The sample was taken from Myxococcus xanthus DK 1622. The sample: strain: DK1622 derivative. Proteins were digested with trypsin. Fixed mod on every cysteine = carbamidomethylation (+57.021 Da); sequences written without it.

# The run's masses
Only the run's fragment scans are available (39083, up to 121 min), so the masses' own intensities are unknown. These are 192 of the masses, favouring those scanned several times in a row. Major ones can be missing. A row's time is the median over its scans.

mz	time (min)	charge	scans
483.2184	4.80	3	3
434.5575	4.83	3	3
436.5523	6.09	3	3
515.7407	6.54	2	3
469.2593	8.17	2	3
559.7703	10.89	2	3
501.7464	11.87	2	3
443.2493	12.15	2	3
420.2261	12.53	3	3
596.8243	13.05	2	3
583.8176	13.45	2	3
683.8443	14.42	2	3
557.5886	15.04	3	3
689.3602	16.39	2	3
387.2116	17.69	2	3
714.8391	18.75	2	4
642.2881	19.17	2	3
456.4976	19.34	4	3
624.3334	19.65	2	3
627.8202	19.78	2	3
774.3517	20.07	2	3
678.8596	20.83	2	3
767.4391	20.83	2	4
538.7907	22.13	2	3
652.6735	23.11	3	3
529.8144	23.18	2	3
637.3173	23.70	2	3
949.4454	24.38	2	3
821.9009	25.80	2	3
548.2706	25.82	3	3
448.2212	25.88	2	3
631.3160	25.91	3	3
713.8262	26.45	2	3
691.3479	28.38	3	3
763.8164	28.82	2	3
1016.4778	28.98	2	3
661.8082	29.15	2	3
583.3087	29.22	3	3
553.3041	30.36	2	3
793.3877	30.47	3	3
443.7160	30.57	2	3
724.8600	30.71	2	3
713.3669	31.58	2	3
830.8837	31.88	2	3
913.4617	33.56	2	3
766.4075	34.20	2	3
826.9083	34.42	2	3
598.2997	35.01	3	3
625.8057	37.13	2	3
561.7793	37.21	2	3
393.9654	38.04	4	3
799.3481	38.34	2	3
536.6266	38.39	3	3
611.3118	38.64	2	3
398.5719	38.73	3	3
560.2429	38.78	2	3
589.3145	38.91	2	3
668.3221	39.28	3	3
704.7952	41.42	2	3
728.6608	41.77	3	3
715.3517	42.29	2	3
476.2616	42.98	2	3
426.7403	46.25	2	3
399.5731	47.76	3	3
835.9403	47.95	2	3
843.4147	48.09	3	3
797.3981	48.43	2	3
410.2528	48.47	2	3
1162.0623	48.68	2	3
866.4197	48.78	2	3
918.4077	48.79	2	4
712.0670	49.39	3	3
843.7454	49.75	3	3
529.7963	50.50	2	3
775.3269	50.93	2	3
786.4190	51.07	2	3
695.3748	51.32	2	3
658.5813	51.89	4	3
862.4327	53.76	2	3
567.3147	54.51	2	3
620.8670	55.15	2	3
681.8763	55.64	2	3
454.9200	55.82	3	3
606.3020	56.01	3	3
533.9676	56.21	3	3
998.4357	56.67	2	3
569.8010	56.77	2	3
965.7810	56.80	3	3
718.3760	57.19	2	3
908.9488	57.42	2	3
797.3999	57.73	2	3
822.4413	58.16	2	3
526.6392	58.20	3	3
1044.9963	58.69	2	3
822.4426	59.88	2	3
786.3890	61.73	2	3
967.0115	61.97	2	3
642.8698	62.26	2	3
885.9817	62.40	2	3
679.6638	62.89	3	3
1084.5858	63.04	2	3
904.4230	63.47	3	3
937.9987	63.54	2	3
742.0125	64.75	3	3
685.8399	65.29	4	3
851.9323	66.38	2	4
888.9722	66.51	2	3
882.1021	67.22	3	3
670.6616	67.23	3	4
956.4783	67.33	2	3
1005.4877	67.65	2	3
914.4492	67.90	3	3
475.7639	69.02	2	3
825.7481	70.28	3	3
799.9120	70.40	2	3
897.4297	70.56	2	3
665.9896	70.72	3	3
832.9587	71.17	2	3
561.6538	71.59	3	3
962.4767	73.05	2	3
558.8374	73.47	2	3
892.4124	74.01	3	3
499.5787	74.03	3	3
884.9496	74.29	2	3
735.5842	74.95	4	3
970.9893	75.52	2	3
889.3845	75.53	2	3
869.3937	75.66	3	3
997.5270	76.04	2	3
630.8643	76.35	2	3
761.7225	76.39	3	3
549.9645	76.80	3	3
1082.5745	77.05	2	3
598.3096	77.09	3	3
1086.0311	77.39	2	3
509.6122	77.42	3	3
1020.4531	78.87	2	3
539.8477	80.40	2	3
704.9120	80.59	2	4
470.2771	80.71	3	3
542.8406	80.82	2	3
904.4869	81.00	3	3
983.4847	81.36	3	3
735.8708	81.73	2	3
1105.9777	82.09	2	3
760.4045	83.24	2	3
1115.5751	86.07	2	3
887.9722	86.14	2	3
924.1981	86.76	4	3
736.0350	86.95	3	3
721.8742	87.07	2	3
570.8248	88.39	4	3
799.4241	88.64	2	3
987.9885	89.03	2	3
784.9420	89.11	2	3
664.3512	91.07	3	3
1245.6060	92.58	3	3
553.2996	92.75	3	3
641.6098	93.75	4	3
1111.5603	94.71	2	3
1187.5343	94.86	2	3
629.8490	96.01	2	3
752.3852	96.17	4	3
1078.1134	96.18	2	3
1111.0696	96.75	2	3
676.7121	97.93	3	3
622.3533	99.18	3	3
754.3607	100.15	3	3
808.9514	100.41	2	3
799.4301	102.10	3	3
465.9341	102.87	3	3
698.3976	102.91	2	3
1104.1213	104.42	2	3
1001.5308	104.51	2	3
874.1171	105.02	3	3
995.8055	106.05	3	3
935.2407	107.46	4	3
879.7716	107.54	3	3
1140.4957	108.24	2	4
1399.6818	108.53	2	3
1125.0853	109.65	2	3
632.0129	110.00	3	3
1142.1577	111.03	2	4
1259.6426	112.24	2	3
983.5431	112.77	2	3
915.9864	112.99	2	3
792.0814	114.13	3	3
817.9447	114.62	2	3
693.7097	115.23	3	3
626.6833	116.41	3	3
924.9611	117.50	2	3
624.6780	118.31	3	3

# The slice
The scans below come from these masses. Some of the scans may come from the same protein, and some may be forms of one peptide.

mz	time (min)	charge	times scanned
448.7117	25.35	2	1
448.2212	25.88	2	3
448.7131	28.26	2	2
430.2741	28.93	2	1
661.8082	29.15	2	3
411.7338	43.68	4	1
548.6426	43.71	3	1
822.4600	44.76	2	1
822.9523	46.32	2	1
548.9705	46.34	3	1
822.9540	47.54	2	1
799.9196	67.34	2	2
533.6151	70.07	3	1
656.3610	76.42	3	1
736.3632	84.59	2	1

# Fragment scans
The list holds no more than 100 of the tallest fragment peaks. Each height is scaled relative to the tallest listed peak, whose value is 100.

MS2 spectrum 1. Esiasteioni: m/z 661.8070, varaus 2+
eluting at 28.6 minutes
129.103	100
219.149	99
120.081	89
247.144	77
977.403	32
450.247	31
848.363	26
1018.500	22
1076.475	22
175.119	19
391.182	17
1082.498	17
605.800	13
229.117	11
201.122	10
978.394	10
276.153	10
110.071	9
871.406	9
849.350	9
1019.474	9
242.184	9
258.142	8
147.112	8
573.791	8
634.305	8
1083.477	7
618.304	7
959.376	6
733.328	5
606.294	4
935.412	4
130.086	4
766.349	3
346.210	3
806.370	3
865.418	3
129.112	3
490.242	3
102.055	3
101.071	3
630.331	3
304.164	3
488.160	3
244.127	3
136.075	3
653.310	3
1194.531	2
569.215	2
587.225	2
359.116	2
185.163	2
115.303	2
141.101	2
Match: VFVEN[Deamidated]DQVDEK - near certain, 99%
Protein: Biopolymer transport protein, ExbD/TolR family (MXAN_1447, Q1DCB9)
Explained peaks:
101.071 immonium Q
102.055 immonium E
120.081 immonium F
129.103 y1-H2O
130.086 y1-NH3
147.112 y1
201.122 internal VE-CO
219.149 a2
229.117 internal VE
247.144 b2
258.142 y2-H2O
276.153 y2
346.210 b3
359.116 internal N[Deamidated]DQ
391.182 y3
488.160 internal EN[Deamidated]DQ
490.242 y4
618.304 y5
733.328 y6
848.363 y7
959.376 y8-H2O
977.403 y8
1076.475 y9

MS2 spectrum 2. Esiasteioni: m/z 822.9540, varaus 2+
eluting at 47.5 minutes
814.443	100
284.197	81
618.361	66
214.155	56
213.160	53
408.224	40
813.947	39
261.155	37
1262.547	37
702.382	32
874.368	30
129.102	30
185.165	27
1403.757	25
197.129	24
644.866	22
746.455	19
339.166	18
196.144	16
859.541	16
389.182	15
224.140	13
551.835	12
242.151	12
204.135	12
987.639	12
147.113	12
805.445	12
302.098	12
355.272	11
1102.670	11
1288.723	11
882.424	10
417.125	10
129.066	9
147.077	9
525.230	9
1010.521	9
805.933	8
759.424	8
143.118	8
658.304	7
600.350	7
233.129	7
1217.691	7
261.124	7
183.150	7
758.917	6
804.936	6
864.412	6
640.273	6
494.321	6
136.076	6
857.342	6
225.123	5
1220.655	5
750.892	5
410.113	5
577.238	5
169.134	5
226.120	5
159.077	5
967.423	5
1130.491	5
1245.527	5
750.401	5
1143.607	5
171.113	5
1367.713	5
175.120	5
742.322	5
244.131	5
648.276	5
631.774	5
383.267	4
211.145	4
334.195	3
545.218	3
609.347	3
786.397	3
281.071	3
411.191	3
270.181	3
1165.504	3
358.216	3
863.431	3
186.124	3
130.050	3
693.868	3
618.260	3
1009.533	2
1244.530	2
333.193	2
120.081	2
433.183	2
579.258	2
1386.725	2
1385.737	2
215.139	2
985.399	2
Match: QIN[Deamidated]ADDKLKPIFGGK - near certain, 99%
Protein: DNA topoisomerase domain protein (MXAN_1532, Q1DC39)
Explained peaks:
120.081 immonium F
129.102 y1-H2O
147.113 y1
183.150 internal PI-CO
186.124 y2-H2O
204.135 y2
211.145 internal PI
214.155 a2
224.140 b2-H2O
225.123 b2-NH3
242.151 b2
244.131 y3-NH3
261.155 y3
302.098 internal N[Deamidated]AD
339.166 b3-H2O
358.216 internal PIF
408.224 y4
411.191 b4-NH3
417.125 internal N[Deamidated]ADD
494.321 y9++
525.230 b5-H2O
551.835 y10++
600.350 y11-H2O++
609.347 y11++
618.361 y6
644.866 y12++
693.868 y13-NH3++
702.382 y13++
746.455 y7
750.401 y14-NH3++
758.917 y14++
759.424 y14++ M+1
813.947 prec-H2O++
814.443 prec-NH3++
859.541 y8
882.424 b8-NH3
987.639 y9
1009.533 b9-H2O
1010.521 b9-NH3
1102.670 y10
1217.691 y11
1220.655 b11-NH3
1288.723 y12
1367.713 b12-NH3
1385.737 y13-H2O
1386.725 y13-NH3
1403.757 y13

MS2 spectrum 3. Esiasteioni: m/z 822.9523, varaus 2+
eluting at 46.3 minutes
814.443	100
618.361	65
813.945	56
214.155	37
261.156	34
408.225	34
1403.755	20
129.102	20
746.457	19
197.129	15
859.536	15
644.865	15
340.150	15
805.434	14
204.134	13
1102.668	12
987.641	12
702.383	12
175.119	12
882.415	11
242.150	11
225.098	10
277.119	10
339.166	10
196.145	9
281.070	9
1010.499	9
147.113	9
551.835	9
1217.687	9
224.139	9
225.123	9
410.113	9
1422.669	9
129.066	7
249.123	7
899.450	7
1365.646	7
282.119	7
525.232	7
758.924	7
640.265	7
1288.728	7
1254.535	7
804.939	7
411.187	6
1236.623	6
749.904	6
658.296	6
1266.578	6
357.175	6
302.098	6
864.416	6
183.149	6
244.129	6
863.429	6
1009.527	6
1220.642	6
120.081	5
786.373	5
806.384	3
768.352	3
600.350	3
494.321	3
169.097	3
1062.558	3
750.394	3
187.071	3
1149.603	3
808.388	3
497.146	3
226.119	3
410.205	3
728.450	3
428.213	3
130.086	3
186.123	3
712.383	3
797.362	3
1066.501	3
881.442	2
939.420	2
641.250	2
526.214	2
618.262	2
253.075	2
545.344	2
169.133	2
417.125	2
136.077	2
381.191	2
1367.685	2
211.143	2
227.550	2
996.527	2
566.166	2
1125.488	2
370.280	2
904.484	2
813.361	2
Same precursor as scan 2. The peaks in common include scan 2's y10, y10++, y11, y12, y12++, y13, y13++ and y14++.
Match: QIN[Deamidated]ADDKLKPIFGGK - near certain, 99%
Protein: DNA topoisomerase domain protein (MXAN_1532, Q1DC39)
Explained peaks:
120.081 immonium F
129.102 y1-H2O
130.086 y1-NH3
147.113 y1
183.149 internal PI-CO
186.123 y2-H2O
187.071 internal N[Deamidated]A
204.134 y2
211.143 internal PI
214.155 a2
224.139 b2-H2O
225.123 b2-NH3
242.150 b2
244.129 y3-NH3
261.156 y3
302.098 internal N[Deamidated]AD
339.166 b3-H2O
340.150 b3-NH3
357.175 b3
370.280 internal KLK
408.225 y4
410.205 b4-H2O
411.187 b4-NH3
417.125 internal N[Deamidated]ADD
428.213 b4
494.321 y9++
525.232 b5-H2O
526.214 b5-NH3
551.835 y10++
600.350 y11-H2O++
618.361 y6
640.265 b6-H2O
641.250 b6-NH3
644.865 y12++
702.383 y13++
712.383 b13-H2O++
746.457 y7
749.904 b14++
758.924 y14++
768.352 b7-H2O
786.373 b7
813.945 prec-H2O++
814.443 prec-NH3++
859.536 y8
881.442 b8-H2O
882.415 b8-NH3
899.450 b8
987.641 y9
1009.527 b9-H2O
1102.668 y10
1217.687 y11
1220.642 b11-NH3
1288.728 y12
1403.755 y13

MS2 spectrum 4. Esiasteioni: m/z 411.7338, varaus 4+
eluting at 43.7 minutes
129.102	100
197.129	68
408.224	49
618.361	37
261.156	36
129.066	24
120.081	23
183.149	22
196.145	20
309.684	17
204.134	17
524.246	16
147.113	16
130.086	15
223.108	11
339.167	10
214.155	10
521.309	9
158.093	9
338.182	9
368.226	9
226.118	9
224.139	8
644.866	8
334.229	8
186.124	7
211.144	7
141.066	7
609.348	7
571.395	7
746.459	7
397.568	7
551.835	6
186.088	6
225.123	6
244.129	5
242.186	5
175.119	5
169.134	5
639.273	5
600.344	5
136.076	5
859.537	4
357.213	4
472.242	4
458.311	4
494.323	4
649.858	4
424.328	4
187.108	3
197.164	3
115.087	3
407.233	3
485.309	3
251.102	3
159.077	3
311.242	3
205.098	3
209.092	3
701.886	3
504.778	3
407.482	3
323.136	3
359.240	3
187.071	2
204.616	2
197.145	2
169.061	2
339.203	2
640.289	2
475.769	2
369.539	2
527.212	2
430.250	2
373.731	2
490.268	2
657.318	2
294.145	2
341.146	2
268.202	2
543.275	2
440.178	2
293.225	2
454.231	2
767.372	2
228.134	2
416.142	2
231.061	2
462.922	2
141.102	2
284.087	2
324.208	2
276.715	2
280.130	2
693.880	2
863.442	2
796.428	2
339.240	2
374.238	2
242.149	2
Relative to scan 3, this peptide measures about 0.98 Da lighter. Shared peaks include scan 3's y3, y4, y6, y7, y8, y9++, y10++ and y12++. Shifted by that mass, divided by the ion's charge: scan 3's y13++ to 701.886.
Match: QINADDKLKPIFGGK - near certain, 99%
Protein: DNA topoisomerase domain protein (MXAN_1532, Q1DC39)
Explained peaks:
120.081 immonium F
129.102 y1-H2O
130.086 y1-NH3
147.113 y1
158.093 internal NA-CO
159.077 internal AD-CO
183.149 internal PI-CO
186.088 internal NA
186.124 y2-H2O
187.071 internal AD
187.108 y2-NH3
204.134 y2
204.616 y4++
205.098 internal FG
211.144 internal PI
214.155 a2
224.139 b2-H2O
225.123 b2-NH3
228.134 internal IN
231.061 internal DD
242.149 b2
242.186 internal KL
244.129 y3-NH3
261.156 y3
309.684 y6++
338.182 b3-H2O
339.167 b3-NH3
339.240 internal LKP
357.213 internal DKL
368.226 y10+++
373.731 y7++
407.233 prec-H2O++++
407.482 prec-H2O++++ M+1
408.224 y4
416.142 internal NADD
430.250 y12+++
472.242 internal DDKL
485.309 internal DKLK
494.323 y9++
504.778 b9-H2O++
521.309 y5
524.246 b5-H2O
551.835 y10++
600.344 y11-H2O++
609.348 y11++
618.361 y6
639.273 b6-H2O
644.866 y12++
701.886 y13++
746.459 y7
767.372 b7-H2O
859.537 y8

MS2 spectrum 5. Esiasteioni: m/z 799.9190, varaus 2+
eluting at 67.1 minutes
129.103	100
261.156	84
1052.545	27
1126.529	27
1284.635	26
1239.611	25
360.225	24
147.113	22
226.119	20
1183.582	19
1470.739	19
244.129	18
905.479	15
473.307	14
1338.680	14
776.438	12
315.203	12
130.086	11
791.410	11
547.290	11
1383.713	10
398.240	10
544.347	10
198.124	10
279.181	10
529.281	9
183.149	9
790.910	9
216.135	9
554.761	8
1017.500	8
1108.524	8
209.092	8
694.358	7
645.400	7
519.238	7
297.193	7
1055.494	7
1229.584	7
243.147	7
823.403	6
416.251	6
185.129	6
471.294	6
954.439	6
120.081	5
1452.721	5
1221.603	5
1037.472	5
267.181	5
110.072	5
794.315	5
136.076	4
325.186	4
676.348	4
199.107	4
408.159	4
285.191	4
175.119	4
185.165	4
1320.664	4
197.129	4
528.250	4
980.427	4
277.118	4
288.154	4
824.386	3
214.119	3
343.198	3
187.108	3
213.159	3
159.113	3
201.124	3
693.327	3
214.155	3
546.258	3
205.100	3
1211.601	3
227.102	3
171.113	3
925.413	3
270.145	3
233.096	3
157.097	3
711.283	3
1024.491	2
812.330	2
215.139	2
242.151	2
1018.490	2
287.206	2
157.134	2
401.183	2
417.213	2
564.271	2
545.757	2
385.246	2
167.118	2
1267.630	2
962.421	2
Match: KSVTMFEMTALVNK - near certain, 99%
Protein: DNA topoisomerase domain protein (MXAN_1532, Q1DC39)
Explained peaks:
120.081 immonium F
129.103 y1-H2O
130.086 y1-NH3
147.113 y1
157.134 internal AL-CO
159.113 internal SV-CO
185.129 internal AL
185.165 internal LV-CO
187.108 internal SV
198.124 b2-H2O
199.107 b2-NH3
201.124 internal VT
205.100 internal TM-CO
213.159 internal LV
214.119 internal VN
216.135 b2
233.096 internal TM
243.147 y2-H2O
244.129 y2-NH3
261.156 y2
270.145 internal SVT-H2O
277.118 internal FE
287.206 a3
288.154 internal SVT
297.193 b3-H2O
315.203 b3
343.198 y3-NH3
360.225 y3
385.246 internal TALV
398.240 b4-H2O
408.159 internal MFE
416.251 b4
473.307 y4
519.238 b9-H2O++
528.250 b9++
529.281 b5-H2O
544.347 y5
547.290 b5
554.761 b10-H2O++
645.400 y6
676.348 b6-H2O
694.358 b6
776.438 y7
790.910 prec-H2O++
791.410 prec-NH3++
823.403 b7
905.479 y8
954.439 b8
1037.472 b9-H2O
1052.545 y9
1055.494 b9
1108.524 b10-H2O
1126.529 b10
1183.582 y10
1221.603 b11-H2O
1239.611 b11
1284.635 y11
1320.664 b12-H2O
1338.680 b12
1383.713 y12
1452.721 b13
1470.739 y13

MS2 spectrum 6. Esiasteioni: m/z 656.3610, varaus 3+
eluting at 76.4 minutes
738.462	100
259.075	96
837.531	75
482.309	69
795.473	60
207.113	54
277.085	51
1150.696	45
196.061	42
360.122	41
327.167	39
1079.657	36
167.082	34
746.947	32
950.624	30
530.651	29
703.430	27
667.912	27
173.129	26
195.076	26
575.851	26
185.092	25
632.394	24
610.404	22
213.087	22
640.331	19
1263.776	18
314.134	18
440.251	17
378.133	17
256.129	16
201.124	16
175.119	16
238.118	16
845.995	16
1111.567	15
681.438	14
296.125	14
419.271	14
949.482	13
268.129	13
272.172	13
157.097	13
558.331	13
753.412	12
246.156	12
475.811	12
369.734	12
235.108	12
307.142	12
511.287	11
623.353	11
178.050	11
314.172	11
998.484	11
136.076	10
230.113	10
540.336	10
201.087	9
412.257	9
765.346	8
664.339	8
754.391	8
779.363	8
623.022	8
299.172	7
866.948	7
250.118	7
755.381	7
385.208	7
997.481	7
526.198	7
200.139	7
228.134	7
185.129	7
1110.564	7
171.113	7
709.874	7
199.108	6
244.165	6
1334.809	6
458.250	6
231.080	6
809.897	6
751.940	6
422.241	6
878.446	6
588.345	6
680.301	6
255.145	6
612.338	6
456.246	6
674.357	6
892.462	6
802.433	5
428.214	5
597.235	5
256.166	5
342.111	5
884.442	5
Match: EM[Oxidation]TPSAALAEIVGAKPLPR - near certain, 99%
Protein: DNA topoisomerase domain protein (MXAN_1532, Q1DC39)
Explained peaks:
157.097 internal VG
167.082 internal PS-H2O
171.113 internal TP-CO
175.119 y1
185.092 internal PS
185.129 internal AL
199.108 internal TP
200.139 internal AK
201.087 internal AE
213.087 b2-CH4SO
228.134 internal VGA
230.113 internal SAA
238.118 internal PSA-H2O
255.145 y2-NH3
256.129 internal PSA
256.166 internal AAL
259.075 b2-H2O
272.172 y2
277.085 b2
314.134 b3-CH4SO
314.172 internal LAE
327.167 internal PSAA
360.122 b3-H2O
369.734 y7++
378.133 b3
385.208 internal ALAE
419.271 y8++
440.251 internal PSAAL
475.811 y9++
482.309 y4
511.287 internal PSAALA
530.651 y16+++
540.336 y10++
575.851 y11++
610.404 y5
632.394 y12++
667.912 y13++
681.438 y6
703.430 y14++
738.462 y7
746.947 y15++
795.473 y16++
837.531 y8
845.995 y17++
950.624 y9
1079.657 y10
1150.696 y11
1263.776 y12
1334.809 y13

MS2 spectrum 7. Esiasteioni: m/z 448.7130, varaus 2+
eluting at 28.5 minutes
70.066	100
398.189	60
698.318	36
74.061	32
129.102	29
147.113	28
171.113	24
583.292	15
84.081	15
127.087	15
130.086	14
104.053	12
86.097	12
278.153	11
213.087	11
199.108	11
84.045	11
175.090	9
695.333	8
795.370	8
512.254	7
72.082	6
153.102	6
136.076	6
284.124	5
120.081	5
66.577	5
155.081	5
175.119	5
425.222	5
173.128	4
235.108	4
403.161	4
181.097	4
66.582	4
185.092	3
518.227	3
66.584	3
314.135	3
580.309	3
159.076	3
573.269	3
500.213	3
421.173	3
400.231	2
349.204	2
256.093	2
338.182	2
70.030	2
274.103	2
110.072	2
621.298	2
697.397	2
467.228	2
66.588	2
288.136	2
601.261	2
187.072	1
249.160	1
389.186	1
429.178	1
Match: TPN[Deamidated]ASFMK - near certain, 99%
Protein: DNA topoisomerase domain protein (MXAN_1532, Q1DC39)
Explained peaks:
70.066 immonium P
74.061 a1
84.081 immonium K-NH3
104.053 immonium M
120.081 immonium F
129.102 y1-H2O
130.086 y1-NH3
147.113 y1
159.076 internal AS
171.113 a2
181.097 b2-H2O
185.092 internal PN[Deamidated]-CO
187.072 internal N[Deamidated]A
199.108 b2
213.087 internal PN[Deamidated]
235.108 internal SF
256.093 internal N[Deamidated]AS-H2O
274.103 internal N[Deamidated]AS
278.153 y2
284.124 internal PN[Deamidated]A
314.135 b3
389.186 y7-H2O++
398.189 y7++
421.173 internal N[Deamidated]ASF
425.222 y3
512.254 y4
518.227 internal PN[Deamidated]ASF
583.292 y5
601.261 b6-H2O
698.318 y6
795.370 y7

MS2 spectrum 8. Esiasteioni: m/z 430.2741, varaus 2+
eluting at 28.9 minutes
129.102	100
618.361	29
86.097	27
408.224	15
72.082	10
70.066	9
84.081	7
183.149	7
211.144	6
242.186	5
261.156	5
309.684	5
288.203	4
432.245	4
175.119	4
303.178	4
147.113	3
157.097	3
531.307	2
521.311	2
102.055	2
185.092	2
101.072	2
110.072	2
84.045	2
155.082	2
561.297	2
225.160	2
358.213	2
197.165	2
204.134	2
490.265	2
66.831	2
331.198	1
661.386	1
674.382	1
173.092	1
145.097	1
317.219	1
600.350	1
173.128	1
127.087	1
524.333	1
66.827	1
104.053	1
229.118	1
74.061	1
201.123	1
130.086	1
Compared with scan 4, the neutral mass is about 784.37 Da lighter. Shared peaks include scan 4's y1, y2, y3, y4, y5, y6 and y6++.
Match: LKPIFGGK - near certain, 99%
Protein: DNA topoisomerase domain protein (MXAN_1532, Q1DC39)
Explained peaks:
70.066 immonium P
84.081 immonium K-NH3
86.097 immonium L/I
129.102 y1-H2O
130.086 y1-NH3
147.113 y1
204.134 y2
225.160 b2-NH3
242.186 b2
261.156 y3
309.684 y6++
358.213 internal PIF
408.224 y4
521.311 y5
618.361 y6

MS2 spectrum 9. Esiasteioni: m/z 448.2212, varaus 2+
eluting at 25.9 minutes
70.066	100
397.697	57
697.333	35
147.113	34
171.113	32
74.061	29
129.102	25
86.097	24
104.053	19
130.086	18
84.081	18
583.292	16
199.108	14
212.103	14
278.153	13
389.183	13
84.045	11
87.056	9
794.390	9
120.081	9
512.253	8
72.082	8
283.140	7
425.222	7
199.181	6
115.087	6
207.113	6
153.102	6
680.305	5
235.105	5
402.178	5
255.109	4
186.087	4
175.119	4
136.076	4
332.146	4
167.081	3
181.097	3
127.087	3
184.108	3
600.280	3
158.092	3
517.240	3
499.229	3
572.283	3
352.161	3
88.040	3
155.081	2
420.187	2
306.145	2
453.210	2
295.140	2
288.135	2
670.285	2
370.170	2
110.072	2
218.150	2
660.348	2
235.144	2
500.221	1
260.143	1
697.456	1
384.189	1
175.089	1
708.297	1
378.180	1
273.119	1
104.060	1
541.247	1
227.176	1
Against scan 7, this peptide measures about 0.98 Da lighter. Shared peaks include that scan's b2, y1, y2, y3, y4 and y5. Shifted by that mass, divided by the ion's charge: that scan's y6 to 697.333, y7 to 794.390, y7++ to 397.697.
Match: TPNASFMK - near certain, 99%
Protein: DNA topoisomerase domain protein (MXAN_1532, Q1DC39)
Explained peaks:
70.066 immonium P
74.061 a1
84.081 immonium K-NH3
87.056 immonium N
104.053 immonium M
120.081 immonium F
129.102 y1-H2O
130.086 y1-NH3
147.113 y1
158.092 internal NA-CO
171.113 a2
181.097 b2-H2O
184.108 internal PN-CO
186.087 internal NA
199.108 b2
212.103 internal PN
255.109 internal NAS-H2O
260.143 y2-H2O
273.119 internal NAS
278.153 y2
283.140 internal PNA
288.135 internal ASF-H2O
295.140 b3-H2O
306.145 internal ASF
370.170 internal PNAS
384.189 b4
389.183 y7-NH3++
397.697 y7++
420.187 internal NASF
425.222 y3
453.210 b5-H2O
512.253 y4
517.240 internal PNASF
583.292 y5
600.280 b6-H2O
680.305 y6-NH3
697.333 y6
794.390 y7

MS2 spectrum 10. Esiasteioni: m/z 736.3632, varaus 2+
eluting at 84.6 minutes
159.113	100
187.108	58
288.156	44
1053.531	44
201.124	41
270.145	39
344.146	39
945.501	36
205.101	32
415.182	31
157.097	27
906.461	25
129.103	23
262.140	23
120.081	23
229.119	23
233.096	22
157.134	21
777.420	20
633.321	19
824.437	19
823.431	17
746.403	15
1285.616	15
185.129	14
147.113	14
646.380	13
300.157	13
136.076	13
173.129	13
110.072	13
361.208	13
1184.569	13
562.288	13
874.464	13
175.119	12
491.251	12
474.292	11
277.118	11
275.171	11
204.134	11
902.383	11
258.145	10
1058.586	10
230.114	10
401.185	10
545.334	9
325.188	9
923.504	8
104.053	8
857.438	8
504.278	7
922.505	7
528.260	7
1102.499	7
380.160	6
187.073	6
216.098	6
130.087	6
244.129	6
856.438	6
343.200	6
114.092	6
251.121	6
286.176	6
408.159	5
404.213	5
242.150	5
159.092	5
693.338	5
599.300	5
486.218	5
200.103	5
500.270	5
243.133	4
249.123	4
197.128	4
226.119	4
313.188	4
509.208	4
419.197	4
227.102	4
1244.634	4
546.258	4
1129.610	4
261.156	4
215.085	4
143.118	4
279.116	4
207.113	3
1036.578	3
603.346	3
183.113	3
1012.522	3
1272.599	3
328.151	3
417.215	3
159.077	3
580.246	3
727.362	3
Match: SVTMFEMTALVN[Deamidated]K - near certain, 99%
Protein: DNA topoisomerase domain protein (MXAN_1532, Q1DC39)
Explained peaks:
104.053 immonium M
120.081 immonium F
129.103 y1-H2O
130.087 y1-NH3
147.113 y1
159.113 a2
187.108 b2
244.129 y2-H2O
262.140 y2
270.145 b3-H2O
286.176 internal TAL
288.156 b3
343.200 y3-H2O
361.208 y3
401.185 b4-H2O
408.159 internal MFE
417.215 internal MTAL
419.197 b4
474.292 y4
509.208 internal TMFE
545.334 y5
646.380 y6
727.362 prec-H2O++
777.420 y7
906.461 y8
1053.531 y9
1184.569 y10
1285.616 y11

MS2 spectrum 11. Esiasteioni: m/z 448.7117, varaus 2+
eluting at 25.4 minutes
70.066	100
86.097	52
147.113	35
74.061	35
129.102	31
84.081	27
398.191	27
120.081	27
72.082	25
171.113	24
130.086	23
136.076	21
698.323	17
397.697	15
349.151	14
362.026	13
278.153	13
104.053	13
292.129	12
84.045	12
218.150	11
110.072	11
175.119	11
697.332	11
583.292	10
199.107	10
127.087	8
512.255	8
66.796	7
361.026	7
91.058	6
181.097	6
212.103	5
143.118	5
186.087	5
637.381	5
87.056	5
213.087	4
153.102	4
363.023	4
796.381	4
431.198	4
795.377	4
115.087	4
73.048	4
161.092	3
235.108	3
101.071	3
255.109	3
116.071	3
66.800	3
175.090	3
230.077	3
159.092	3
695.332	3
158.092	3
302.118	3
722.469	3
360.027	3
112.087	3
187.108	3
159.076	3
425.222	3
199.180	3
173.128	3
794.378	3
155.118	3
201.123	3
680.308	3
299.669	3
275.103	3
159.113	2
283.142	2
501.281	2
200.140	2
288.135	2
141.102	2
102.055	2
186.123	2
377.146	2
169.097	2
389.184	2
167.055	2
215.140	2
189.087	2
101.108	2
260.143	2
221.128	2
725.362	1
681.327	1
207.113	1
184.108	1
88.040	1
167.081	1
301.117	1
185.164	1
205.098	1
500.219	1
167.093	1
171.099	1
The same precursor as scan 7, but 3 min earlier. Shared peaks include that scan's y1, y2, y3, y4, y5, y6, y7 and y7++.
Match: TPN[Deamidated]ASFMK - near certain, 99%
Protein: DNA topoisomerase domain protein (MXAN_1532, Q1DC39)
Explained peaks:
70.066 immonium P
74.061 a1
84.081 immonium K-NH3
101.108 immonium K
104.053 immonium M
120.081 immonium F
129.102 y1-H2O
130.086 y1-NH3
147.113 y1
159.076 internal AS
171.113 a2
181.097 b2-H2O
199.107 b2
207.113 internal SF-CO
213.087 internal PN[Deamidated]
235.108 internal SF
260.143 y2-H2O
278.153 y2
283.142 y5-H2O++
389.184 y7-H2O++
398.191 y7++
425.222 y3
512.255 y4
583.292 y5
680.308 y6-H2O
698.323 y6
795.377 y7

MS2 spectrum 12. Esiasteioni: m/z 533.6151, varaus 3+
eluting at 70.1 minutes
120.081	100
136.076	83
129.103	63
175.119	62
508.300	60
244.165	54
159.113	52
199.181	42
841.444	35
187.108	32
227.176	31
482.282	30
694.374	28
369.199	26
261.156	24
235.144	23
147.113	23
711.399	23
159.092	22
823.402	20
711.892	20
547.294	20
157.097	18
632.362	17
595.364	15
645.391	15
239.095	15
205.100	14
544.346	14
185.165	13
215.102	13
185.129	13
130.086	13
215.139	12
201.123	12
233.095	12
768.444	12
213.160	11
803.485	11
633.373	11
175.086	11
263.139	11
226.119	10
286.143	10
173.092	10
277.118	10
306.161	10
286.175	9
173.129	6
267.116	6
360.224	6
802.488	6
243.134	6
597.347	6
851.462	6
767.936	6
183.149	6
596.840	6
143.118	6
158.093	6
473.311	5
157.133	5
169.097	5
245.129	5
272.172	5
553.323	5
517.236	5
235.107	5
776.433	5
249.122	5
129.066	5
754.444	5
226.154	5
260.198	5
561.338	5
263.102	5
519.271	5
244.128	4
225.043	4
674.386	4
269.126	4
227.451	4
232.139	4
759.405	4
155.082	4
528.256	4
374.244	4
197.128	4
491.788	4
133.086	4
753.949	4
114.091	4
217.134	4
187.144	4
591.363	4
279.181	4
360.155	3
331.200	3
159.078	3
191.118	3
The same neutral mass as scan 5, in a different charge state, but 3 min later. Recurring here: scan 5's b7, y1, y2, y3, y4, y5, y6 and y7.
Match: KSVTMFEMTALVNK - near certain, 99%
Protein: DNA topoisomerase domain protein (MXAN_1532, Q1DC39)
Explained peaks:
120.081 immonium F
129.103 y1-H2O
130.086 y1-NH3
147.113 y1
244.128 y2-NH3
261.156 y2
360.224 y3
473.311 y4
544.346 y5
547.294 b5
645.391 y6
759.405 y7-NH3
776.433 y7
823.402 b7

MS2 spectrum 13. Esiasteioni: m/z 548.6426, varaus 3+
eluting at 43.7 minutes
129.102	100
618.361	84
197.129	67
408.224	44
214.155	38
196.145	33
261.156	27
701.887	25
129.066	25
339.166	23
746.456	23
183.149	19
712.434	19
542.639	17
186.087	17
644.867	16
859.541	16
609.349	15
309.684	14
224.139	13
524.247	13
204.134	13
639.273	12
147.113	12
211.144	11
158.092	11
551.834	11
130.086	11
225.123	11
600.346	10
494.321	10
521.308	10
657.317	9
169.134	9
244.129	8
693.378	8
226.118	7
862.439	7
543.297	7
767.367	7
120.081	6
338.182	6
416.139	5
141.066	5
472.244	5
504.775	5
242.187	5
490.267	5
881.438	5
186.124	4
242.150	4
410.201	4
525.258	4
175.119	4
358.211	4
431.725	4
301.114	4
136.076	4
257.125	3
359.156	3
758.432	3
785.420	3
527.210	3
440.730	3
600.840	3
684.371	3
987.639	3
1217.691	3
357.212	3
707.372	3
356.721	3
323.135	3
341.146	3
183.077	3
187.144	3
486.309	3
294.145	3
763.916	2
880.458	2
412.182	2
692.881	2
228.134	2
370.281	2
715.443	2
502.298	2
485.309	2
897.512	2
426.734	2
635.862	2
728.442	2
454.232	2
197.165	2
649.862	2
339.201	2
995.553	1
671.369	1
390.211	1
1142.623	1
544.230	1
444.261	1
Same neutral mass as scan 4, in a different charge state and at about the same time. The peaks in common include scan 4's y6++, y7, y8, y9++, y10++, y11++, y12++ and y13++.
Match: QINADDKLKPIFGGK - near certain, 99%
Protein: DNA topoisomerase domain protein (MXAN_1532, Q1DC39)
Explained peaks:
120.081 immonium F
129.102 y1-H2O
130.086 y1-NH3
147.113 y1
158.092 internal NA-CO
183.149 internal PI-CO
186.087 internal NA
186.124 y2-H2O
204.134 y2
211.144 internal PI
214.155 a2
224.139 b2-H2O
225.123 b2-NH3
228.134 internal IN
242.150 b2
242.187 internal KL
244.129 y3-NH3
261.156 y3
301.114 internal NAD
309.684 y6++
338.182 b3-H2O
339.166 b3-NH3
357.212 internal DKL
358.211 internal PIF
359.156 internal DDK
370.281 internal KLK
390.211 y4-H2O
408.224 y4
410.201 b4-NH3
416.139 internal NADD
440.730 b8-H2O++
472.244 internal DDKL
485.309 internal DKLK
486.309 internal KPIF
494.321 y9++
504.775 b9-H2O++
521.308 y5
524.247 b5-H2O
542.639 prec-H2O+++
551.834 y10++
600.346 y11-H2O++
600.840 y11-NH3++
609.349 y11++
618.361 y6
635.862 y12-H2O++
639.273 b6-H2O
644.867 y12++
692.881 y13-H2O++
693.378 y13-NH3++
701.887 y13++
746.456 y7
758.432 y14++
767.367 b7-H2O
859.541 y8
880.458 b8-H2O
881.438 b8-NH3
987.639 y9
1217.691 y11

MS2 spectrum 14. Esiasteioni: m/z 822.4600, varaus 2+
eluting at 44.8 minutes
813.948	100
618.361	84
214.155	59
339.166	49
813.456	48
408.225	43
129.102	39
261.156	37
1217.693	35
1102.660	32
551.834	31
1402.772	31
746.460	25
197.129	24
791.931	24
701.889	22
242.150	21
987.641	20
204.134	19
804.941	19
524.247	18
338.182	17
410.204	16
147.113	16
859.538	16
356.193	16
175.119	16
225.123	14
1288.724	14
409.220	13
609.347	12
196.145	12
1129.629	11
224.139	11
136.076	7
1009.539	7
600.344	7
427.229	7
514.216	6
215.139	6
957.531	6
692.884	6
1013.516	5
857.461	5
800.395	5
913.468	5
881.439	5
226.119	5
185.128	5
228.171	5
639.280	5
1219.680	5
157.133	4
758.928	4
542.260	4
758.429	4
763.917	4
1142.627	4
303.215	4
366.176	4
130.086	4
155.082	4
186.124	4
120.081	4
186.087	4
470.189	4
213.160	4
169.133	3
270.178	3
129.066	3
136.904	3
Same neutral mass as scan 13, in a different charge state. The peaks in common include that scan's y7, y8, y9, y10++, y11, y11++, y13++ and y14++.
Match: QINADDKLKPIFGGK - near certain, 99%
Protein: DNA topoisomerase domain protein (MXAN_1532, Q1DC39)
Explained peaks:
120.081 immonium F
129.102 y1-H2O
130.086 y1-NH3
147.113 y1
186.087 internal NA
186.124 y2-H2O
204.134 y2
214.155 a2
224.139 b2-H2O
225.123 b2-NH3
242.150 b2
261.156 y3
338.182 b3-H2O
339.166 b3-NH3
356.193 b3
408.225 y4
409.220 b4-H2O
410.204 b4-NH3
427.229 b4
524.247 b5-H2O
542.260 b5
551.834 y10++
600.344 y11-H2O++
609.347 y11++
618.361 y6
639.280 b6-H2O
692.884 y13-H2O++
701.889 y13++
746.460 y7
758.429 y14++
758.928 y14++ M+1
813.456 prec-H2O++
813.948 prec-NH3++
859.538 y8
881.439 b8-NH3
987.641 y9
1009.539 b9-NH3
1102.660 y10
1217.693 y11
1219.680 b11-NH3
1288.724 y12
1402.772 y13

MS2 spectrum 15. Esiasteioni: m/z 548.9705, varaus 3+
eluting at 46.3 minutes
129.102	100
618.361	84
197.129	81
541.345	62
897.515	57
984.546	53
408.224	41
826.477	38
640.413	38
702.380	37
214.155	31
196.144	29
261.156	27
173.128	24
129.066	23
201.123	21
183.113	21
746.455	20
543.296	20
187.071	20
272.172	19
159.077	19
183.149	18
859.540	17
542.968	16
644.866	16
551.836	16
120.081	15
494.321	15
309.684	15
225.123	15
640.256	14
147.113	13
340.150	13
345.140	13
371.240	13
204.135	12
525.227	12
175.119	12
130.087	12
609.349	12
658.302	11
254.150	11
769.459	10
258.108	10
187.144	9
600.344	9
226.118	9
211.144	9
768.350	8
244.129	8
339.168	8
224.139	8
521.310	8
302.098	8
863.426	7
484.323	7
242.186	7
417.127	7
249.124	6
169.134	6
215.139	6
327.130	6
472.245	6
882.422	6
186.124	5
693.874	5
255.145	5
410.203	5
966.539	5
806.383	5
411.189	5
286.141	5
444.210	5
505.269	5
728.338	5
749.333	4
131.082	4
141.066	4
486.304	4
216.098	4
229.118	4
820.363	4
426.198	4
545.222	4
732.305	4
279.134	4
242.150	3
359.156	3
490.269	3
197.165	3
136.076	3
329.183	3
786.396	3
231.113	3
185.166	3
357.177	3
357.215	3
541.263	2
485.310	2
Same neutral mass as scan 3, at another charge and at about the same time. Shared peaks include that scan's y4, y6, y7, y8, y9++, y10++, y12++ and y13++.
Match: QIN[Deamidated]ADDKLKPIFGGK - near certain, 99%
Protein: DNA topoisomerase domain protein (MXAN_1532, Q1DC39)
Explained peaks:
120.081 immonium F
129.102 y1-H2O
130.087 y1-NH3
131.082 y3++
147.113 y1
186.124 y2-H2O
204.135 y2
214.155 a2
224.139 b2-H2O
225.123 b2-NH3
242.150 b2
244.129 y3-NH3
261.156 y3
302.098 internal N[Deamidated]AD
309.684 y6++
329.183 a3
339.168 b3-H2O
340.150 b3-NH3
357.177 b3
357.215 internal DKL
359.156 internal DDK
408.224 y4
410.203 b4-H2O
411.189 b4-NH3
417.127 internal N[Deamidated]ADD
485.310 internal DKLK
494.321 y9++
505.269 b9-H2O++
521.310 y5
525.227 b5-H2O
542.968 prec-H2O+++
543.296 prec-NH3+++
551.836 y10++
600.344 y11-H2O++
609.349 y11++
618.361 y6
640.256 b6-H2O
644.866 y12++
693.874 y13-NH3++
702.380 y13++
746.455 y7
768.350 b7-H2O
859.540 y8
882.422 b8-NH3

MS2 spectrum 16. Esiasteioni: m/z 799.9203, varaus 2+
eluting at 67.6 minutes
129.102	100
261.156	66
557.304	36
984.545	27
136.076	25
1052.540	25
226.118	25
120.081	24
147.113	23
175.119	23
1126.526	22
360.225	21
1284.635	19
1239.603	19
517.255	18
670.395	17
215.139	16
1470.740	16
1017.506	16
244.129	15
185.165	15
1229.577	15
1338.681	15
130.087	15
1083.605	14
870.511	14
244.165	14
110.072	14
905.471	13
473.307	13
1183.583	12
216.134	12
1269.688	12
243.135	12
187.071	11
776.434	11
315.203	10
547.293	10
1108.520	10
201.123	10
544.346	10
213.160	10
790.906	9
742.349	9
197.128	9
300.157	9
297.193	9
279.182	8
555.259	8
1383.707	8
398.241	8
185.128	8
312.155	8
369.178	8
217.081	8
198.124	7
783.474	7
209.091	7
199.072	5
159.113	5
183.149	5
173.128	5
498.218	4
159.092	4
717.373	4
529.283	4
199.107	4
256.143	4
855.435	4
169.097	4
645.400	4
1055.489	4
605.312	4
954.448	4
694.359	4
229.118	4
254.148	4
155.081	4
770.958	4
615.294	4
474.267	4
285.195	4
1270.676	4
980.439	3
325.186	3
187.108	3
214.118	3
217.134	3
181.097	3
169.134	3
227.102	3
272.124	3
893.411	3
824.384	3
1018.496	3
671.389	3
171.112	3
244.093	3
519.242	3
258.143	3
The same neutral mass as scan 12, at another charge, but 2 min earlier. Shared peaks include scan 12's b5, y1, y2, y3, y4, y5, y6 and y7.
Match: KSVTMFEMTALVNK - near certain, 99%
Protein: DNA topoisomerase domain protein (MXAN_1532, Q1DC39)
Explained peaks:
120.081 immonium F
129.102 y1-H2O
130.087 y1-NH3
147.113 y1
159.113 internal SV-CO
169.097 internal SV-H2O
173.128 internal VT-CO
185.128 internal AL
185.165 internal LV-CO
187.108 internal SV
198.124 b2-H2O
199.107 b2-NH3
201.123 internal VT
213.160 internal LV
214.118 internal VN
216.134 b2
244.129 y2-NH3
261.156 y2
297.193 b3-H2O
315.203 b3
360.225 y3
398.241 b4-H2O
473.307 y4
519.242 b9-H2O++
529.283 b5-H2O
544.346 y5
547.293 b5
555.259 b10-NH3++
645.400 y6
694.359 b6
776.434 y7
790.906 prec-H2O++
905.471 y8
954.448 b8
1052.540 y9
1055.489 b9
1108.520 b10-H2O
1126.526 b10
1183.583 y10
1239.603 b11
1284.635 y11
1338.681 b12
1383.707 y12
1470.740 y13

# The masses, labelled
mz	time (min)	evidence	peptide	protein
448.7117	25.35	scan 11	TPN[Deamidated]ASFMK	DNA topoisomerase domain protein (Q1DC39)
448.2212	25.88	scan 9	TPNASFMK	DNA topoisomerase domain protein (Q1DC39)
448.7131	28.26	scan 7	TPN[Deamidated]ASFMK	DNA topoisomerase domain protein (Q1DC39)
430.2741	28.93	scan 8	LKPIFGGK	DNA topoisomerase domain protein (Q1DC39)
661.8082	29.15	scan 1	VFVEN[Deamidated]DQVDEK	Biopolymer transport protein, ExbD/TolR family (Q1DCB9)
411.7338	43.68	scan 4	QINADDKLKPIFGGK	DNA topoisomerase domain protein (Q1DC39)
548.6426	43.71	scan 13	QINADDKLKPIFGGK	DNA topoisomerase domain protein (Q1DC39)
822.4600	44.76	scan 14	QINADDKLKPIFGGK	DNA topoisomerase domain protein (Q1DC39)
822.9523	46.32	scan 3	QIN[Deamidated]ADDKLKPIFGGK	DNA topoisomerase domain protein (Q1DC39)
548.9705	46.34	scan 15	QIN[Deamidated]ADDKLKPIFGGK	DNA topoisomerase domain protein (Q1DC39)
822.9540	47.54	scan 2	QIN[Deamidated]ADDKLKPIFGGK	DNA topoisomerase domain protein (Q1DC39)
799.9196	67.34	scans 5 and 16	KSVTMFEMTALVNK	DNA topoisomerase domain protein (Q1DC39)
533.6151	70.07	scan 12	KSVTMFEMTALVNK	DNA topoisomerase domain protein (Q1DC39)
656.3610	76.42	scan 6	EM[Oxidation]TPSAALAEIVGAKPLPR	DNA topoisomerase domain protein (Q1DC39)
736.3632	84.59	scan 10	SVTMFEMTALVN[Deamidated]K	DNA topoisomerase domain protein (Q1DC39)

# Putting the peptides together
- Scans 2, 3, 4, 5, 6, 7, 8, 9, 10, 11, 12, 13, 14, 15 and 16: 6 peptides of DNA topoisomerase domain protein (MXAN_1532, Q1DC39). These scans cover residues 24-50 and 74-102 of its 105 residues.